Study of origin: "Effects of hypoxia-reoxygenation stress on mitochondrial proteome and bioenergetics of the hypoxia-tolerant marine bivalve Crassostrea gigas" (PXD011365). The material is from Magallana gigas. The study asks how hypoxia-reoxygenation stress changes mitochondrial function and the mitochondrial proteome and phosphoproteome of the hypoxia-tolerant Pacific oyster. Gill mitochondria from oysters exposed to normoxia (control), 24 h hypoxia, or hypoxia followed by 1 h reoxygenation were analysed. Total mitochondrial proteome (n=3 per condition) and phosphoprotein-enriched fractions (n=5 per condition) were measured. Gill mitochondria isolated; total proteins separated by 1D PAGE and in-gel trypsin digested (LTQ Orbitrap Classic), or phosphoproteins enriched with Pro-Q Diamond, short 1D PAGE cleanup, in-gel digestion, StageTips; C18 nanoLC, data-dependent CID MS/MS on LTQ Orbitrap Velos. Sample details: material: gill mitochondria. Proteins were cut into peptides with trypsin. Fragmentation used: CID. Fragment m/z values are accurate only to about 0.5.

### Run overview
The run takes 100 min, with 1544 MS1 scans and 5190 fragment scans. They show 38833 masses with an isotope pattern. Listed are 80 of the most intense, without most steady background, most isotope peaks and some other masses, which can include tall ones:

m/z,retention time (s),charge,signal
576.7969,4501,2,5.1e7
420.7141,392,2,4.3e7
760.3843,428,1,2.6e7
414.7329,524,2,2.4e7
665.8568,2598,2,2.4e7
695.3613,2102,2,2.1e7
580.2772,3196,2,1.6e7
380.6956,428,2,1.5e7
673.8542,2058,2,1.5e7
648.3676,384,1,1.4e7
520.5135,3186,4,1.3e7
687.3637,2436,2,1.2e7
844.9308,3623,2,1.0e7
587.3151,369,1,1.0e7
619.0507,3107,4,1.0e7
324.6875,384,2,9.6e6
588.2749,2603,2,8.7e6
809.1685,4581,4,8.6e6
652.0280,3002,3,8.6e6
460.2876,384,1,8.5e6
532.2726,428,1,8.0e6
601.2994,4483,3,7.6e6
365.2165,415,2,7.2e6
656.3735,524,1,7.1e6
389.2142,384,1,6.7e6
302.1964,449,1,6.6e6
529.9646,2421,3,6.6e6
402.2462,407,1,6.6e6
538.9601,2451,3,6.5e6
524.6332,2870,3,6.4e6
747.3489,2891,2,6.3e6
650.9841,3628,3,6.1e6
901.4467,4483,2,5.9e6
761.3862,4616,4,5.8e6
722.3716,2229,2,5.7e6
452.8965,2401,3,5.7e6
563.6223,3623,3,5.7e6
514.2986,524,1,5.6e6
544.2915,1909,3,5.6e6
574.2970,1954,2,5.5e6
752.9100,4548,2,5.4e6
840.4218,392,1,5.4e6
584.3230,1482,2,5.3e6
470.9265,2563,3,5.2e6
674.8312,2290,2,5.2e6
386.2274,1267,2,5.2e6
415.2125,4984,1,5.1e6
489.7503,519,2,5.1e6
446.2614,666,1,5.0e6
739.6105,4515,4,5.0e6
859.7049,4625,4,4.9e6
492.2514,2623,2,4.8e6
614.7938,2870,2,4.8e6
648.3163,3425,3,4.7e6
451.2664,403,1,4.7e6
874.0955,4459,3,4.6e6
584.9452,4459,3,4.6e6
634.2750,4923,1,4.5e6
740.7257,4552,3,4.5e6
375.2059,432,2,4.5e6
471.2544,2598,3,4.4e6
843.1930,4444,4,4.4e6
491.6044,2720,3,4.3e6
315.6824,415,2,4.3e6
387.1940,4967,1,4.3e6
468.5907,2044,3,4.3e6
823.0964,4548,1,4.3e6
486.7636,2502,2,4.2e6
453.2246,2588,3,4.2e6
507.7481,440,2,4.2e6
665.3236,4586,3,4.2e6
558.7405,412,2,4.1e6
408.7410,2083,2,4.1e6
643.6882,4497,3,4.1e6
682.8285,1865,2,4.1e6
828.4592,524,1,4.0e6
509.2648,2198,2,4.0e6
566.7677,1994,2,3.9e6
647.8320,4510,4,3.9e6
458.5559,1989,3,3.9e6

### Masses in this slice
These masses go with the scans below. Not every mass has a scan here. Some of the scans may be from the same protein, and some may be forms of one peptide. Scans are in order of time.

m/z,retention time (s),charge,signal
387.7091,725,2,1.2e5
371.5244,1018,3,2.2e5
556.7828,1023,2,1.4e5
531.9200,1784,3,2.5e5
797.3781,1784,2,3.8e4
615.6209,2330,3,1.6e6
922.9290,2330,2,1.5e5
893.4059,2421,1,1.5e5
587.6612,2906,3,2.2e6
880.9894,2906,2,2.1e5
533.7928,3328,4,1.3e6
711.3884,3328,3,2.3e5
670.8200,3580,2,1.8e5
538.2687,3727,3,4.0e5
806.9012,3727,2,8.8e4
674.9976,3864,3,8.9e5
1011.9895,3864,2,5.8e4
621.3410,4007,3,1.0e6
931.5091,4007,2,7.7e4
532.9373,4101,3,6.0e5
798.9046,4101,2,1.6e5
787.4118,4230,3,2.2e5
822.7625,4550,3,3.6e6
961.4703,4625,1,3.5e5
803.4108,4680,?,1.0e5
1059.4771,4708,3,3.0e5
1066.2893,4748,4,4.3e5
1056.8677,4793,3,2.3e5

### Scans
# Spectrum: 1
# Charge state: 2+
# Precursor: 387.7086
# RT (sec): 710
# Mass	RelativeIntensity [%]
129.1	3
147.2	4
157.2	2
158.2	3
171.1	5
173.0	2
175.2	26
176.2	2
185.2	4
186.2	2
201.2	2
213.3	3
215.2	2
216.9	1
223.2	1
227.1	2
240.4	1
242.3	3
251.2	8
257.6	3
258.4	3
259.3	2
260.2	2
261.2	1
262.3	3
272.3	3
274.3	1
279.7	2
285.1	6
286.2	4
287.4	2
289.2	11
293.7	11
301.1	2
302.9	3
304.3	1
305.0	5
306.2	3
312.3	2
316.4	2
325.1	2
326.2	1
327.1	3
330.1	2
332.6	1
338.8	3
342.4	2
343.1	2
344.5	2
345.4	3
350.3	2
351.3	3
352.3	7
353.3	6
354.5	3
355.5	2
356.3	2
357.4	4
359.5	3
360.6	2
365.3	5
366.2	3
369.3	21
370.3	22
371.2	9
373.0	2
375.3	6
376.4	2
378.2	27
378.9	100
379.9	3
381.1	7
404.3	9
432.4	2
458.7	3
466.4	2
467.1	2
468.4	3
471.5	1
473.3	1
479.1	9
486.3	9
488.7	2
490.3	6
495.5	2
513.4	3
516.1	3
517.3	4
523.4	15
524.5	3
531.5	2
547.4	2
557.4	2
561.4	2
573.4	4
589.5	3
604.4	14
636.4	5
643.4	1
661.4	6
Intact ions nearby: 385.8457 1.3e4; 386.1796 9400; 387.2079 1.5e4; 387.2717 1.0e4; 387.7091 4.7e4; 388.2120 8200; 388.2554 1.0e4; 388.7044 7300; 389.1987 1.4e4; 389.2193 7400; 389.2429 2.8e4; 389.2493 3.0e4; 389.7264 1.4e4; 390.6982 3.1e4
Putative peptide: LGSIDNR (99%)
Source protein: Spectrin beta chain (CGI_10013845, K1QFR9, Magallana gigas)
Fragment ions:
b2 171.1
y1 175.2
y2 289.2
y5-H2O^2 293.7
parent-H2O^2 378.9
y3 404.3
b5 486.3
y4 517.3
y5 604.4
y6 661.4

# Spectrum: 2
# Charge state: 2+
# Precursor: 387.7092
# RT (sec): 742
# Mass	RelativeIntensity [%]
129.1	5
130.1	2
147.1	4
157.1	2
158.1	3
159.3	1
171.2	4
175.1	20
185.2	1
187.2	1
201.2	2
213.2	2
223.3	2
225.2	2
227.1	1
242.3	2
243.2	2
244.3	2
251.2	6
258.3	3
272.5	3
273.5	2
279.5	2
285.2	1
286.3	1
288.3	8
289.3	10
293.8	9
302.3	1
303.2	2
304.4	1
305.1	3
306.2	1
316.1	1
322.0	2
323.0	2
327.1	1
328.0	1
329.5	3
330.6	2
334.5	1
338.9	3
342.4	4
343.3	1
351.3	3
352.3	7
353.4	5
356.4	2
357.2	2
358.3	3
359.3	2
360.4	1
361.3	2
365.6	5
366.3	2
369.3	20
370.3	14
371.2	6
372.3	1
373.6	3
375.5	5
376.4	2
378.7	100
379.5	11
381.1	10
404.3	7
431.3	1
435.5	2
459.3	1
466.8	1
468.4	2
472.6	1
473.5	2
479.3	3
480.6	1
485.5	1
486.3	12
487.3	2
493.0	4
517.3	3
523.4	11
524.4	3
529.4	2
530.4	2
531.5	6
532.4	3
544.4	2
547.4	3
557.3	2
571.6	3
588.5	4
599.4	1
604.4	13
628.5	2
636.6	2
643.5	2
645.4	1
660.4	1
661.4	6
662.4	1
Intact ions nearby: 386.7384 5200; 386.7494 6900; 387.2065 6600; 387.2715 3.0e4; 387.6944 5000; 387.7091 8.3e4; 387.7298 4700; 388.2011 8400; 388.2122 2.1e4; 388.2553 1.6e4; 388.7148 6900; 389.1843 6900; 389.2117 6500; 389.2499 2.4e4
The same precursor as scan 1. Shared peaks include scan 1's b2, b5, y1, y2, y3, y4, y5 and y6.
Putative peptide: LGSIDNR (98%)
Source protein: Spectrin beta chain (CGI_10013845, K1QFR9, Magallana gigas)
Fragment ions:
y1-NH3 158.1
b2 171.2
y1 175.1
b3 258.3
y2 289.3
y5-H2O^2 293.8
parent-H2O^2 378.7
y3 404.3
b5 486.3
b5+i 487.3
y4 517.3
y5 604.4
y6 661.4
y6+i 662.4

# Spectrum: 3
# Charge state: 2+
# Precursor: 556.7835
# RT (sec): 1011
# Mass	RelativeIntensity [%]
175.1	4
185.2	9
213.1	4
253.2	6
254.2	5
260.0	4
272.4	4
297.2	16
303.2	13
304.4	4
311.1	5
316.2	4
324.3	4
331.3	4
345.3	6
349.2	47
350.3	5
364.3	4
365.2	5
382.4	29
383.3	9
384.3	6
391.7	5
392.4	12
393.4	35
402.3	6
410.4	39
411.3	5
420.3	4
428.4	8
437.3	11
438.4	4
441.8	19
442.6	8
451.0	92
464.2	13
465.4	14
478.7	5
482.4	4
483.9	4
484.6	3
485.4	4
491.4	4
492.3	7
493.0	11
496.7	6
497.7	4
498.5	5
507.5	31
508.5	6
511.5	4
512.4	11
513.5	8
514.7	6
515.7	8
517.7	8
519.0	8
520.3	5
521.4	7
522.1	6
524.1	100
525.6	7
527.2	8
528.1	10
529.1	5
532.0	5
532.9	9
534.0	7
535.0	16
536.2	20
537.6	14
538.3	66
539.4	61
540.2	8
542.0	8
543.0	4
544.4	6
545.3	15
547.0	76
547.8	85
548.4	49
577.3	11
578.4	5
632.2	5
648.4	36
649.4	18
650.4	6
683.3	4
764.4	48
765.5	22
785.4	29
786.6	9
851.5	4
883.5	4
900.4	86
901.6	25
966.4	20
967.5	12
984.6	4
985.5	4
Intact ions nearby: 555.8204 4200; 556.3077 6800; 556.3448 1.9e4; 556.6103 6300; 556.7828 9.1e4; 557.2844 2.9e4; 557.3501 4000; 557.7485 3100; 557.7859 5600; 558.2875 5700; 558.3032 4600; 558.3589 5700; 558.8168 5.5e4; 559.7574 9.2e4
Putative peptide: VIDHALDSDK (99%)
Source protein: Spectrin beta chain (CGI_10013845, K1QFR9, Magallana gigas)
Fragment ions:
a2 185.2
b2 213.1
y3 349.2
y3+i 350.3
y7^2 393.4
a4 437.3
y8^2 451.0
y4 464.2
b4 465.4
y9^2 507.5
b5 536.2
parent-H2O^2 547.8
y5 577.3
y5+i 578.4
y6 648.4
b7 764.4
b7+i 765.5
y7 785.4
b8 851.5
y8-NH3 883.5
y8 900.4
y8+i 901.6
b9 966.4
b9+i 967.5

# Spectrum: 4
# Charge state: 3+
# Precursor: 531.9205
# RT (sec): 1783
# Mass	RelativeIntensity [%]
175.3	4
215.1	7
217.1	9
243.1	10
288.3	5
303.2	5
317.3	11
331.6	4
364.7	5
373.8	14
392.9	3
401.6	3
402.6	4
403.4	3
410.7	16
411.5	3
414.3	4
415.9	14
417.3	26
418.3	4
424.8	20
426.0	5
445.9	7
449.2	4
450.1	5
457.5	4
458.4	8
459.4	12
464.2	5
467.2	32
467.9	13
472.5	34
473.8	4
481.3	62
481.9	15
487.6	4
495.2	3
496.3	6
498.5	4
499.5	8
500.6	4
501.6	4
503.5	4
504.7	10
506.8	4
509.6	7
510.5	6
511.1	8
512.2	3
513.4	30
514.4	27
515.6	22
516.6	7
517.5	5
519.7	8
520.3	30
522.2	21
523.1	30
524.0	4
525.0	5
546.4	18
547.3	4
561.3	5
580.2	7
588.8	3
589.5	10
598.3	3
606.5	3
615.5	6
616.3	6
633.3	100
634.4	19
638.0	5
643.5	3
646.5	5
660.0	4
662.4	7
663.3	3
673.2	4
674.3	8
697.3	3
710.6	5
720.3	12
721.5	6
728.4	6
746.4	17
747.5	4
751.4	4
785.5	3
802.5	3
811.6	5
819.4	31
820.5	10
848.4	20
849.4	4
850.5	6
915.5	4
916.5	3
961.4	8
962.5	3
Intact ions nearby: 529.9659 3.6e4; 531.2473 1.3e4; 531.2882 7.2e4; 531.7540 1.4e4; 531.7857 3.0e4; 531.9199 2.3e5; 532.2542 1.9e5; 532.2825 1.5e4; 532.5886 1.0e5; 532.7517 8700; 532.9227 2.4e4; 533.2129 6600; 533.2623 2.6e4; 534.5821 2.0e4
Putative peptide: AGM[Oxidation]RETWLSENQR (99%)
Source protein: Spectrin beta chain (CGI_10013845, K1QFR9, Magallana gigas)
Fragment ions:
y1 175.3
y2 303.2
y5^2 317.3
y6^2 373.8
b4-H2O 414.3
b7-H2O^2 415.9
y3 417.3
y3+i 418.3
b7^2 424.8
y7^2 467.2
b8-H2O^2 472.5
b8^2 481.3
y4 546.4
y4+i 547.3
b5 561.3
b10^2 589.5
y5 633.3
y5+i 634.4
b6 662.4
b6+i 663.3
y6 746.4
y6+i 747.5
b7 848.4
b7+i 849.4
b8 961.4
b8+i 962.5

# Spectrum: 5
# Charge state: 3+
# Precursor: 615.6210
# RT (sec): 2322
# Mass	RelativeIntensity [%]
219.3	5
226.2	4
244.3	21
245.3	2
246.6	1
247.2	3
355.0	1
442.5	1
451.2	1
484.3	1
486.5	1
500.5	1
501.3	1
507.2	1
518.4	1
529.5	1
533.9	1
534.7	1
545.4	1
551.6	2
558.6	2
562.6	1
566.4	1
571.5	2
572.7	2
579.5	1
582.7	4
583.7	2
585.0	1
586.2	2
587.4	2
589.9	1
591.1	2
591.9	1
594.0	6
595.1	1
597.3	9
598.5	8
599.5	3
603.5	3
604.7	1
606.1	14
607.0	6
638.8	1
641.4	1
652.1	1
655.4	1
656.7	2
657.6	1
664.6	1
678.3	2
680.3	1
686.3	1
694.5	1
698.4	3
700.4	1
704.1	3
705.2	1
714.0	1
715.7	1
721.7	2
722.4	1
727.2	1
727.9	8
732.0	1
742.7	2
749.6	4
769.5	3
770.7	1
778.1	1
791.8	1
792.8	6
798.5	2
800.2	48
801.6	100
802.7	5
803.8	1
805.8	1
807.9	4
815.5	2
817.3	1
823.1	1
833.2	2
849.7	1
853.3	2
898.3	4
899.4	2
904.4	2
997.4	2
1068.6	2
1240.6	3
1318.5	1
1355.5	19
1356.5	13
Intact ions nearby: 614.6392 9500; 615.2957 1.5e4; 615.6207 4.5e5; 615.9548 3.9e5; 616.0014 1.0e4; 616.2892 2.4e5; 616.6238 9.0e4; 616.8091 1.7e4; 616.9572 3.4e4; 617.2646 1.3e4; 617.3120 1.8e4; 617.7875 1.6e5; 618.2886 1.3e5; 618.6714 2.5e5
Putative peptide: FVDGDAVEAGGYHPADPK (99%)
Source protein: Spectrin beta chain (CGI_10013845, K1QFR9, Magallana gigas)
Fragment ions:
a2 219.3
y2-H2O 226.2
y2 244.3
b2 247.2
y11^2 571.5
y15^2 742.7
y16^2 800.2
b16^2 801.6
y12 1240.6

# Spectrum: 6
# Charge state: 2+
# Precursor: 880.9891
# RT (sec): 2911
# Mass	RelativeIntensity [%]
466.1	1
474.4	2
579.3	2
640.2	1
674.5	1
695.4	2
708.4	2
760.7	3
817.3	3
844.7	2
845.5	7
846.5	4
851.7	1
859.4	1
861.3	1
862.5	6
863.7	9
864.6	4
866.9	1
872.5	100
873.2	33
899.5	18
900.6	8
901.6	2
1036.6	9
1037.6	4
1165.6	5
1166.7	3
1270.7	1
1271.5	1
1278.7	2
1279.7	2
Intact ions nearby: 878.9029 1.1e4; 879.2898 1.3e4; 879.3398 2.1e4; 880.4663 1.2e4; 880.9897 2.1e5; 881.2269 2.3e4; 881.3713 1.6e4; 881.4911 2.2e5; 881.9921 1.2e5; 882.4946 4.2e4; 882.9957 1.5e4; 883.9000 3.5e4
Putative peptide: QLLQIEHPGAAEVISR (99%)
Source protein: Spectrin beta chain (CGI_10013845, K1QFR9, Magallana gigas)
Fragment ions:
y4 474.4
b5-NH3 579.3
b6-NH3 708.4
y14^2 760.7
b7-H2O 844.7
b7-NH3 845.5
b7-NH3+i 846.5
b7 862.5
y9 899.5
y9+i 900.6
y10 1036.6
y10+i 1037.6
y11 1165.6
y11+i 1166.7
b12-NH3 1270.7
b12-NH3+i 1271.5

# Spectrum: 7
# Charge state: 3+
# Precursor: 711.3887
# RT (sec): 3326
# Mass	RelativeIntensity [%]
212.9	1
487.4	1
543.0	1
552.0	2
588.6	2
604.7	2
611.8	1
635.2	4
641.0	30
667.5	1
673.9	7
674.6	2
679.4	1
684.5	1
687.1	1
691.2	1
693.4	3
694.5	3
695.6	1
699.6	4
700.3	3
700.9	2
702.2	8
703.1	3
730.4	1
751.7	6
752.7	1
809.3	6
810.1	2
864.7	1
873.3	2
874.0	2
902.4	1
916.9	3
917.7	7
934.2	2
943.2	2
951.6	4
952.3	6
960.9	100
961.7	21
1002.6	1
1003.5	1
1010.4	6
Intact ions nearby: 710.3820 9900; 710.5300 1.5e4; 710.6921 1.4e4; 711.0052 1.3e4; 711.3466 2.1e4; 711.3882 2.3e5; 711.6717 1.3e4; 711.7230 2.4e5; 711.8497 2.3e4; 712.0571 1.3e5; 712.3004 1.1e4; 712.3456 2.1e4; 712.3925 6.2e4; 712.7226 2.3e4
Putative peptide: IVSSEDVGKDEASVQSLLKK (99%)
Source protein: Spectrin beta chain (CGI_10013845, K1QFR9, Magallana gigas)
Fragment ions:
y18^3 641.0
y13^2 702.2
y14^2 751.7
y15^2 809.3
y17^2 916.9
y18-H2O^2 951.6
y18^2 960.9
y19^2 1010.4

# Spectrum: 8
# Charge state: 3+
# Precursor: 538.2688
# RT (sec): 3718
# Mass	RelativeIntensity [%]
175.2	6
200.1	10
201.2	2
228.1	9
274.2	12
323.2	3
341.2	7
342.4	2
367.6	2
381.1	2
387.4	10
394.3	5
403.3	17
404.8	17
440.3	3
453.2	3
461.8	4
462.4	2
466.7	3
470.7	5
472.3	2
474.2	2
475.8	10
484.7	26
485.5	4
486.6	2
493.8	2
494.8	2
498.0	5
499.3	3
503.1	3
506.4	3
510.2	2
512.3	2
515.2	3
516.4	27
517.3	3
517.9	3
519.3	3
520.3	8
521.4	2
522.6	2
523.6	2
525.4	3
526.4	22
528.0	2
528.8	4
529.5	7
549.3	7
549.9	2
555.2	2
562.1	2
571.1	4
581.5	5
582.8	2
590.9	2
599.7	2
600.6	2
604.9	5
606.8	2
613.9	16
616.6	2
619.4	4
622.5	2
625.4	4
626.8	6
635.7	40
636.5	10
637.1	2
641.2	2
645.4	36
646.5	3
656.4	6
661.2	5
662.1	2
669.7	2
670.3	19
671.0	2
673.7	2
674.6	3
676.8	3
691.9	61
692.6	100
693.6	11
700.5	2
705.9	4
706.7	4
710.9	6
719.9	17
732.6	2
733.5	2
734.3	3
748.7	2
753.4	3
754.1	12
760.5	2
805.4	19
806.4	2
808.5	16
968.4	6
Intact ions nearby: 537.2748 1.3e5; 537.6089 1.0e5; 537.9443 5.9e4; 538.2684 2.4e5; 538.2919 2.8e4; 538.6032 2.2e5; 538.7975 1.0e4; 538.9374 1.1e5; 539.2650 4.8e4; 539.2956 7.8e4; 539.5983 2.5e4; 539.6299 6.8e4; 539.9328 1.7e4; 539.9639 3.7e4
Putative peptide: M[Oxidation]KTLEDAYEELVR (99%)
Source protein: Spectrin beta chain (CGI_10013845, K1QFR9, Magallana gigas)
Fragment ions:
y1 175.2
y2 274.2
y3 387.4
b7^2 403.3
y6^2 404.8
y7^2 440.3
b4-H2O 472.3
b8-H2O^2 475.8
b8^2 484.7
y4-NH3 499.3
y4 516.4
y4+i 517.3
b9^2 549.3
b10^2 613.9
b5 619.4
y5 645.4
y5+i 646.5
b11^2 670.3
b12^2 719.9
b6 734.3
b7 805.4
b7+i 806.4
y6 808.5
b8 968.4

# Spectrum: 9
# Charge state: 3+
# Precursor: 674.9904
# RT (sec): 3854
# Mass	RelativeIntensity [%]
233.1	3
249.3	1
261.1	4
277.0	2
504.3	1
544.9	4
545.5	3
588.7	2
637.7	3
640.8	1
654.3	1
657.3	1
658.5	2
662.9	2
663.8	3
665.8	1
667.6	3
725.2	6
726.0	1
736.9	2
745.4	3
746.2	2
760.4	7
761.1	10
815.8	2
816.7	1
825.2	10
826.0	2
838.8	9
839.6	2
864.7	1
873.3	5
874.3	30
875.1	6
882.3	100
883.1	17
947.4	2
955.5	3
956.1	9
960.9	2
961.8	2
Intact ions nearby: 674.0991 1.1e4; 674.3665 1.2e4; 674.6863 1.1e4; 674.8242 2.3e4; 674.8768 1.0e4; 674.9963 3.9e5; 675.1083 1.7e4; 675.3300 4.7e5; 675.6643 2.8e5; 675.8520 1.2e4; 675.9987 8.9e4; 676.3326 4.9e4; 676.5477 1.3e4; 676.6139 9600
Putative peptide: LFNEADGVETWIDEKEK (90%)
Source protein: Spectrin beta chain (CGI_10013845, K1QFR9, Magallana gigas)
Fragment ions:
a2 233.1
b2 261.1
y11^2 667.6
y12^2 725.2
y13^2 760.4
y6 761.1
y14-H2O^2 815.8
y14^2 825.2
b15^2 874.3
y15^2 882.3
y7 947.4
y16^2 955.5

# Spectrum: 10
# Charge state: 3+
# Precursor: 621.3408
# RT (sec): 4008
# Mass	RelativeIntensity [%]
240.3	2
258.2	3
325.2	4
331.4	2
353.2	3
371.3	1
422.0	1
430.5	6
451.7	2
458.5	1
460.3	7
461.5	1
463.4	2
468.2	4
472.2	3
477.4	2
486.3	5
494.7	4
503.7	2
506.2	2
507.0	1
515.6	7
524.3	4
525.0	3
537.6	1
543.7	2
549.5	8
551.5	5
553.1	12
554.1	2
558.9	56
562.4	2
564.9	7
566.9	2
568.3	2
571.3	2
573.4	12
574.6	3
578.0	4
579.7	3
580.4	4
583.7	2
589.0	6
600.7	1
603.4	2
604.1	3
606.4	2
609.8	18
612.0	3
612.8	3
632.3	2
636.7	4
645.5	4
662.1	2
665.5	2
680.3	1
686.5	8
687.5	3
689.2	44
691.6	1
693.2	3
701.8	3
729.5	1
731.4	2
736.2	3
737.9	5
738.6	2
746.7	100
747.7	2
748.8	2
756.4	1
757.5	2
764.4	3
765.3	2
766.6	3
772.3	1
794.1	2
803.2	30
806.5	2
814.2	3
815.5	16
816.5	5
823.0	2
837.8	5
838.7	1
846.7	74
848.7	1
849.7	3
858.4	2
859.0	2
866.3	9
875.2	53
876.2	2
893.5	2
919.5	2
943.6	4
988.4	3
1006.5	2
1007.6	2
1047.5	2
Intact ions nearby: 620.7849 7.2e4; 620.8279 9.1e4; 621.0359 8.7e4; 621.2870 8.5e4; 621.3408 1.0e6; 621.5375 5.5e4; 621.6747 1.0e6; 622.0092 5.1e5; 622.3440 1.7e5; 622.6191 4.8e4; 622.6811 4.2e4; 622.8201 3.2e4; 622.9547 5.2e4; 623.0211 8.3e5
Putative peptide: LGSIDNRYQELLELAK (99%)
Source protein: Spectrin beta chain (CGI_10013845, K1QFR9, Magallana gigas)
Fragment ions:
b3 258.2
b4-H2O 353.2
b5 486.3
b9^2 524.3
y5 573.4
y5+i 574.6
b10^2 589.0
b11^2 645.5
y6 686.5
y6+i 687.5
y11^2 689.2
y12^2 746.7
b13^2 766.6
y13^2 803.2
y7 815.5
y7+i 816.5
y14^2 846.7
y15-H2O^2 866.3
y15^2 875.2
y8 943.6

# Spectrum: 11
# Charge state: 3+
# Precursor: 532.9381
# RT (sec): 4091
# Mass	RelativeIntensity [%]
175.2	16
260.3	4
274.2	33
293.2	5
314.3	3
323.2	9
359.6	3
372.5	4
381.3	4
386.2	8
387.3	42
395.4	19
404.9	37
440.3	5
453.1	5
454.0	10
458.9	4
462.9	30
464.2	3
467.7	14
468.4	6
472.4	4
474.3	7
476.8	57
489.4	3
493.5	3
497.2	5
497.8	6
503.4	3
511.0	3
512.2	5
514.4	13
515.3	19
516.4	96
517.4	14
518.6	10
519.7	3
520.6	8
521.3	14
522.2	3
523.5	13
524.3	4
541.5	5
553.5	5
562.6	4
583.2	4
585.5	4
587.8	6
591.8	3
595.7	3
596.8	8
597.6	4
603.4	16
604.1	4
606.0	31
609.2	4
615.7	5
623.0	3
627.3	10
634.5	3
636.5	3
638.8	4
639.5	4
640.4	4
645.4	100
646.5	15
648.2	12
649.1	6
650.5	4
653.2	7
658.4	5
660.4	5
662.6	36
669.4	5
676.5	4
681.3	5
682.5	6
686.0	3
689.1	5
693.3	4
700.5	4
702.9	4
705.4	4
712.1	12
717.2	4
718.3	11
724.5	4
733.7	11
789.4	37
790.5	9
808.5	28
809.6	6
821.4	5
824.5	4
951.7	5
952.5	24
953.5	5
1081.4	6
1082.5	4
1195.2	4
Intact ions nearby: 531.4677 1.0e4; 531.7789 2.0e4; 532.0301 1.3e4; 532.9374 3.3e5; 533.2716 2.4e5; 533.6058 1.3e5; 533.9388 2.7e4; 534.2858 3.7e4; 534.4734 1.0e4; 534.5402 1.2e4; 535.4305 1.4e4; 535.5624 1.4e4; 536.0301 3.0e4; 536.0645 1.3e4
Relative to scan 8, the neutral mass is about 15.99 Da lighter. The peaks in common include scan 8's y1, y2, y3, y4, y5, y6, y6^2 and y7^2. Shifted by that mass, divided by the ion's charge: scan 8's b5 to 603.4, b6 to 718.3, b7 to 789.4, b7^2 to 395.4, b8 to 952.5.
Putative peptide: MKTLEDAYEELVR (99%)
Source protein: Spectrin beta chain (CGI_10013845, K1QFR9, Magallana gigas)
Fragment ions:
y1 175.2
b2 260.3
y2 274.2
y5^2 323.2
y3 387.3
b7^2 395.4
y6^2 404.9
y7^2 440.3
b8-H2O^2 467.7
b4 474.3
b8^2 476.8
y8^2 497.8
y4 516.4
y4+i 517.4
b5 603.4
b10^2 606.0
y5 645.4
y5+i 646.5
b11^2 662.6
y11^2 669.4
b12^2 712.1
b6 718.3
y12^2 733.7
b7 789.4
b7+i 790.5
y6 808.5
y6+i 809.6
b8 952.5
b8+i 953.5

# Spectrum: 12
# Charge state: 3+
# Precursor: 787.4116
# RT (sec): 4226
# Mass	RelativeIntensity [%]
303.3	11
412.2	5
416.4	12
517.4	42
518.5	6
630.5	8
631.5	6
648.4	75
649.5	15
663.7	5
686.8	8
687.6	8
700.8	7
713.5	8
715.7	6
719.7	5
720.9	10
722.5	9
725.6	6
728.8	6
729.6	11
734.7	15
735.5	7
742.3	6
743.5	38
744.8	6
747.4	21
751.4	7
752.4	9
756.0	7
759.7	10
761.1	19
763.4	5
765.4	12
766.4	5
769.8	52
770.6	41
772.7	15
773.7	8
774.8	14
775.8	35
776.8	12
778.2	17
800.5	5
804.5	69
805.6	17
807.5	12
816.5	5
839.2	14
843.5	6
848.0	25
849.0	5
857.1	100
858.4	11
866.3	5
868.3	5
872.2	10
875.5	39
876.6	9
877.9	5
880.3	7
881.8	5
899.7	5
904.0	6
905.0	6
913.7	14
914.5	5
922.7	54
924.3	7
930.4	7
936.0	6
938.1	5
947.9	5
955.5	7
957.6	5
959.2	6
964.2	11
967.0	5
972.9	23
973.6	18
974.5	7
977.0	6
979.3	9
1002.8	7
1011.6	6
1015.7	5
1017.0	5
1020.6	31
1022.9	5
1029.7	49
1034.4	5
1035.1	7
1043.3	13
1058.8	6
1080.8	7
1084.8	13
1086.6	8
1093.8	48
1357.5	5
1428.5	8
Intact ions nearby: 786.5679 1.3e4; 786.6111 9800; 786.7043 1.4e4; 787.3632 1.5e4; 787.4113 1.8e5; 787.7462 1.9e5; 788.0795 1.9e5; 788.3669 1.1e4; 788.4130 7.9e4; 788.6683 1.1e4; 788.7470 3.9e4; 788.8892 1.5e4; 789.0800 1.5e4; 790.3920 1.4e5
Putative peptide: AKVIESTDELGNDLAGVMTLQR (99%)
Source protein: Spectrin beta chain (CGI_10013845, K1QFR9, Magallana gigas)
Fragment ions:
y2 303.3
b4 412.2
y3 416.4
y4 517.4
y4+i 518.5
y5 648.4
y5+i 649.5
b13^2 686.8
b14-H2O^2 734.7
b14^2 743.5
y6 747.4
y7 804.5
y7+i 805.6
b16^2 or y15-H2O^2 807.5
b17-H2O^2 848.0
b17^2 857.1
y8 875.5
y8+i 876.6
b18-H2O^2 913.7
b18^2 922.7
b9-H2O 955.5
b19-H2O^2 964.2
b19^2 972.9
b9 973.6
b9+i 974.5
b20-H2O^2 1020.6
b20^2 1029.7
b21-H2O^2 1084.8
b21^2 1093.8

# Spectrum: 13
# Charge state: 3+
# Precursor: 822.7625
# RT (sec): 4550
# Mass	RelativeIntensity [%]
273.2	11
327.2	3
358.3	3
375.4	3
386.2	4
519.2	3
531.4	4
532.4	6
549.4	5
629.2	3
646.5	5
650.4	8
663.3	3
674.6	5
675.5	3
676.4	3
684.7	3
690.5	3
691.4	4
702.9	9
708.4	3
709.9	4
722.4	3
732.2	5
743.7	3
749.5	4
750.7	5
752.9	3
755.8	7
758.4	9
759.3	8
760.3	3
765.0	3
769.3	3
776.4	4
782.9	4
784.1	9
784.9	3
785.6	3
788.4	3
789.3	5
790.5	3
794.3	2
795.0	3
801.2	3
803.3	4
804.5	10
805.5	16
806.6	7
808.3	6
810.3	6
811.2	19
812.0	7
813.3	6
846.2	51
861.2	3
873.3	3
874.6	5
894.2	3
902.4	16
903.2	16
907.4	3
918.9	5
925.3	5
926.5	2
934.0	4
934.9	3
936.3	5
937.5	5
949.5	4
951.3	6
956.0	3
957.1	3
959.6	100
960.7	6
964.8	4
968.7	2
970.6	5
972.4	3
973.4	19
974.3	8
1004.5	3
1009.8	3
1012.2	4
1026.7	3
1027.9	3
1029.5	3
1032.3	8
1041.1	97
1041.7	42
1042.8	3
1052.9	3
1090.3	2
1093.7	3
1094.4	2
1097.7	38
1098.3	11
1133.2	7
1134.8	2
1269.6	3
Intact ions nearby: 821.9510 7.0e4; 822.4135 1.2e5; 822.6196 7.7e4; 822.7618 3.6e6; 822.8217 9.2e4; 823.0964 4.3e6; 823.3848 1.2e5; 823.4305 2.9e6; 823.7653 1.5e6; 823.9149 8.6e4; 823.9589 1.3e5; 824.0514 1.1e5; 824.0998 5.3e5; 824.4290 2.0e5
Putative peptide: SNALYNLNNAFEVAEEKLGLTR (90%)
Source protein: Spectrin beta chain (CGI_10013845, K1QFR9, Magallana gigas)
Fragment ions:
b3 273.2
b4 386.2
b6 663.3
b7-H2O 758.4
b7 776.4
y15^2 846.2
y16^2 902.4
y17^2 959.6
b9 1004.5
y18^2 1041.1
y19^2 1097.7

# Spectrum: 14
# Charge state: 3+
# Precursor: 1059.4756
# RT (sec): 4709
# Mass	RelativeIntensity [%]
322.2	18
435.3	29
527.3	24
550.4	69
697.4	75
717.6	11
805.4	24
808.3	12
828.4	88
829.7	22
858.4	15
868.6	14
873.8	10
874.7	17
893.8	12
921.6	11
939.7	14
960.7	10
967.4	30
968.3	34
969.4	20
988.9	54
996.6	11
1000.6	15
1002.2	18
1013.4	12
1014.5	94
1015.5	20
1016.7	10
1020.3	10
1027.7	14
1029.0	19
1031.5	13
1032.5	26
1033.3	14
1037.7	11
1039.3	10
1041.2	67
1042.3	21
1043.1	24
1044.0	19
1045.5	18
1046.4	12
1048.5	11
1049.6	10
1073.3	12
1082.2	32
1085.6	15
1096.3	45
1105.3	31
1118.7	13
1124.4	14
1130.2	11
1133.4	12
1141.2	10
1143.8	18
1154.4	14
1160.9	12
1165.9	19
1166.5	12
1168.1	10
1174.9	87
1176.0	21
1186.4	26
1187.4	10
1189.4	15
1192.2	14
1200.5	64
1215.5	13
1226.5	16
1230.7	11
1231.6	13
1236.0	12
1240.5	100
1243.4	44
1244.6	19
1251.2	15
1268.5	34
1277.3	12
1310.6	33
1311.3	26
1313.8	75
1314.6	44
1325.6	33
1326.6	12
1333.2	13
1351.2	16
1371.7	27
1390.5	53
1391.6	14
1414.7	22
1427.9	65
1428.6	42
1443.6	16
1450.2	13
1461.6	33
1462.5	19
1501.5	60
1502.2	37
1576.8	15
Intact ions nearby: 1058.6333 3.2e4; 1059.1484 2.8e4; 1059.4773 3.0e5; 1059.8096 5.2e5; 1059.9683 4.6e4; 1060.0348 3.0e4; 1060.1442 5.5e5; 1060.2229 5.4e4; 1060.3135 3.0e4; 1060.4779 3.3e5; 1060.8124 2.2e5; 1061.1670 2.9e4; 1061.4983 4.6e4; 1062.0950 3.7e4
Putative peptide: LNEAVDYYQFFADADDVDAWMFDIFR (99%)
Source protein: Spectrin beta chain (CGI_10013845, K1QFR9, Magallana gigas)
Fragment ions:
y2 322.2
y3 435.3
b5 527.3
y4 550.4
y5 697.4
b7 805.4
y6 828.4
y14^2 858.4
y15^2 893.8
b16^2 939.7
y16^2 967.4
b8 968.3
b8+i 969.4
b17^2 988.9
y7 1014.5
y7+i 1015.5
y17^2 1041.2
b19^2 1082.2
y8 1085.6
b9 1096.3
y18^2 1105.3
b20^2 1174.9
y19^2 1186.4
y9 1200.5
b10-NH3 1226.5
b21-H2O^2 1231.6
b21^2 1240.5
b10 1243.4
b10+i 1244.6
y20^2 1268.5
b22^2 1313.8
y21^2 1325.6
b23^2 1371.7
b11 1390.5
b11+i 1391.6
y11 1414.7
b24^2 1427.9
b12-H2O 1443.6
b12 1461.6
b12+i 1462.5
b25^2 1501.5
b13 1576.8

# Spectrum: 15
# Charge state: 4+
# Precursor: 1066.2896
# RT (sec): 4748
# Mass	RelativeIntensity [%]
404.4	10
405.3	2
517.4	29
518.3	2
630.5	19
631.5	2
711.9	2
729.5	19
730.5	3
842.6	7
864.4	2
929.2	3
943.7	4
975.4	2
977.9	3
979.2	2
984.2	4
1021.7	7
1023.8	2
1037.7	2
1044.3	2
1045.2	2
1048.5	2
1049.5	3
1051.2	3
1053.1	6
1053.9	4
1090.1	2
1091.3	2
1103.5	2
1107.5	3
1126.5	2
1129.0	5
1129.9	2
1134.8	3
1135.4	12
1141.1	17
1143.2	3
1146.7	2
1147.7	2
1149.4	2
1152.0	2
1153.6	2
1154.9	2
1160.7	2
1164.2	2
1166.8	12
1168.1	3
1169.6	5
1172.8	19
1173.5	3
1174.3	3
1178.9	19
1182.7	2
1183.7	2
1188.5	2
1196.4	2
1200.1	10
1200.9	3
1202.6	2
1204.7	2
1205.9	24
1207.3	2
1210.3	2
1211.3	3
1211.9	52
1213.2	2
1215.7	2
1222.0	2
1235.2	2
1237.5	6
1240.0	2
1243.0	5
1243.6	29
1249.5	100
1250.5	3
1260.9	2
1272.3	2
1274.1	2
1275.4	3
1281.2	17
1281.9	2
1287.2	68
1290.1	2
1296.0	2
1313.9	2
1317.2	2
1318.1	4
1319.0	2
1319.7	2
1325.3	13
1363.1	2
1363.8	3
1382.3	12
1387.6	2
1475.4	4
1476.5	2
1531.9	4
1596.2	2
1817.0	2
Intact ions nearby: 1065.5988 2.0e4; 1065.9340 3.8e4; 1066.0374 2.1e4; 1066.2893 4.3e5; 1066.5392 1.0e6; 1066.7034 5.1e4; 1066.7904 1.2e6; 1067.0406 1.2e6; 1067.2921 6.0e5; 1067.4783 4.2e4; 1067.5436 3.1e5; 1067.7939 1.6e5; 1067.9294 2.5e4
Putative peptide: VIDHALDSDKQVQDYETFTSDLLEWIEQTIVILNDR (99%)
Source protein: Spectrin beta chain (CGI_10013845, K1QFR9, Magallana gigas)
Fragment ions:
y3 404.4
y3+i 405.3
y4 517.4
y5 630.5
y5+i 631.5
y6 729.5
y6+i 730.5
y7 842.6
b16^2 929.2
y8 943.7
b18^2 1053.1
b19^2 1103.5
b29^3 1141.1
b30-H2O^3 1172.8
b30^3 1178.9
y10-H2O 1182.7
y10-NH3 1183.7
b31^3 1211.9
b32^3 1249.5
b33^3 1287.2
b34^3 1325.3
b24^2 1382.3
b25^2 1475.4
b26^2 1531.9
b31^2 1817.0

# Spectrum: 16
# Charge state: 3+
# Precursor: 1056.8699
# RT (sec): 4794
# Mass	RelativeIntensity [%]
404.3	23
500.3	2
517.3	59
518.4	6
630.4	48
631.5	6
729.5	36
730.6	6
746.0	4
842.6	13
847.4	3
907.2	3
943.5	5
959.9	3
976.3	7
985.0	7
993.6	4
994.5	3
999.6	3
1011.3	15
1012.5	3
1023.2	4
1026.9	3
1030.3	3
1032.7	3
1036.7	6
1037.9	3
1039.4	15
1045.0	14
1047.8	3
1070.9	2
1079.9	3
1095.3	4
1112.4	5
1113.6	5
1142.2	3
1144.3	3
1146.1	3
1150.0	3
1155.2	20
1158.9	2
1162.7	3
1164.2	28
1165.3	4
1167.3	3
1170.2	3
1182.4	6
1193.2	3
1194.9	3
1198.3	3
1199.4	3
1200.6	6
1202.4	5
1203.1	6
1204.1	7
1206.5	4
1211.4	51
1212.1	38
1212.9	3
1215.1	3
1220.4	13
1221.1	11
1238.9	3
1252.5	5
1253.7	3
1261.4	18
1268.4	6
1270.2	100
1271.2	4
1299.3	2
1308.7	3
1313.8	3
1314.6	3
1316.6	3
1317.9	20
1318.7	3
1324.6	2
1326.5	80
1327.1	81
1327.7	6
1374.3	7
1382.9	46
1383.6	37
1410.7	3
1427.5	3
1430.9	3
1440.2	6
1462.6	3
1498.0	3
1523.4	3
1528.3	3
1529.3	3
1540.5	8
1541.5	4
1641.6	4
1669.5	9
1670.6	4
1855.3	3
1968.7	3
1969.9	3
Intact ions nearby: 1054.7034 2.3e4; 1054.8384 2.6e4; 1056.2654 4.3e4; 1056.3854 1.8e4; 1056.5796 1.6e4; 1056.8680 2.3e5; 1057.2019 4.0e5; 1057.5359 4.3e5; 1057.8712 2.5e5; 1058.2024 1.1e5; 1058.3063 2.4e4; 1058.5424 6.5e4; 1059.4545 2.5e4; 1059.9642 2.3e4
Compared with scan 15, the neutral mass is about 1093.54 Da lighter. The peaks in common include that scan's y3, y4, y5, y6, y7 and y8. Shifted by that mass, divided by the ion's charge: that scan's b31^2 to 1270.2 (b21^2 here).
Putative peptide: QVQDYETFTSDLLEWIEQTIVILNDR (99%)
Source protein: Spectrin beta chain (CGI_10013845, K1QFR9, Magallana gigas)
Fragment ions:
y3 404.3
y4-NH3 500.3
y4 517.3
y4+i 518.4
y5 630.4
y5+i 631.5
y6 729.5
y6+i 730.6
y7 842.6
b7-NH3 847.4
y8 943.5
b8-H2O 993.6
b18^2 1113.6
b19-H2O^2 1155.2
b19^2 1164.2
y10 1200.6
b20^2 1220.4
b21-H2O^2 1261.4
y21^2 1268.4
b21^2 1270.2
y11 1313.8
b22-H2O^2 1317.9
b22^2 1327.1
b23-H2O^2 1374.3
b23^2 1382.9
b12-NH3 1410.7

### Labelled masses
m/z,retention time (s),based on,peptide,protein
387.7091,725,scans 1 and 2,LGSIDNR,Spectrin beta chain (K1QFR9)
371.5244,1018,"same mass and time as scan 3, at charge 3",VIDHALDSDK,Spectrin beta chain (K1QFR9)
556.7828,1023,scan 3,VIDHALDSDK,Spectrin beta chain (K1QFR9)
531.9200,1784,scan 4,AGM[Oxidation]RETWLSENQR,Spectrin beta chain (K1QFR9)
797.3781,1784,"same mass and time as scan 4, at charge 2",AGM[Oxidation]RETWLSENQR,Spectrin beta chain (K1QFR9)
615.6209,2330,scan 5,FVDGDAVEAGGYHPADPK,Spectrin beta chain (K1QFR9)
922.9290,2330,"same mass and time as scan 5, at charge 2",FVDGDAVEAGGYHPADPK,Spectrin beta chain (K1QFR9)
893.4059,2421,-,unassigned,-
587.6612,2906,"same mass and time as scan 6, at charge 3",QLLQIEHPGAAEVISR,Spectrin beta chain (K1QFR9)
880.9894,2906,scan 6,QLLQIEHPGAAEVISR,Spectrin beta chain (K1QFR9)
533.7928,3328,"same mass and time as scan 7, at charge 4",IVSSEDVGKDEASVQSLLKK,Spectrin beta chain (K1QFR9)
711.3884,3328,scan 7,IVSSEDVGKDEASVQSLLKK,Spectrin beta chain (K1QFR9)
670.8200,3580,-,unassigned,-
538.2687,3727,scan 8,M[Oxidation]KTLEDAYEELVR,Spectrin beta chain (K1QFR9)
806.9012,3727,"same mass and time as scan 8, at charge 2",M[Oxidation]KTLEDAYEELVR,Spectrin beta chain (K1QFR9)
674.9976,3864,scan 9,LFNEADGVETWIDEKEK,Spectrin beta chain (K1QFR9)
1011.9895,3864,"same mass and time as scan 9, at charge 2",LFNEADGVETWIDEKEK,Spectrin beta chain (K1QFR9)
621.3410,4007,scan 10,LGSIDNRYQELLELAK,Spectrin beta chain (K1QFR9)
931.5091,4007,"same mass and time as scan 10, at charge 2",LGSIDNRYQELLELAK,Spectrin beta chain (K1QFR9)
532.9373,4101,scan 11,MKTLEDAYEELVR,Spectrin beta chain (K1QFR9)
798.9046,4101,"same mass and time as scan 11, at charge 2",MKTLEDAYEELVR,Spectrin beta chain (K1QFR9)
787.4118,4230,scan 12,AKVIESTDELGNDLAGVMTLQR,Spectrin beta chain (K1QFR9)
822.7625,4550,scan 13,SNALYNLNNAFEVAEEKLGLTR,Spectrin beta chain (K1QFR9)
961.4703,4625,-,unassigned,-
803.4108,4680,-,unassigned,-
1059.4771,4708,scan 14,LNEAVDYYQFFADADDVDAWMFDIFR,Spectrin beta chain (K1QFR9)
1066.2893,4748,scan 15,VIDHALDSDKQVQDYETFTSDLLEWIEQTIVILNDR,Spectrin beta chain (K1QFR9)
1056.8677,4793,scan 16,QVQDYETFTSDLLEWIEQTIVILNDR,Spectrin beta chain (K1QFR9)

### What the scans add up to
- Scans 1, 2, 3, 4, 5, 6, 7, 8, 9, 10, 11, 12, 13, 14, 15 and 16: 14 peptides of Spectrin beta chain (CGI_10013845, K1QFR9, Magallana gigas). These scans cover residues 219-240, 284-319, 422-434, 585-602, 608-620, 735-780, 819-834, 849-865, 909-924 and 970-991 of its 2419 residues.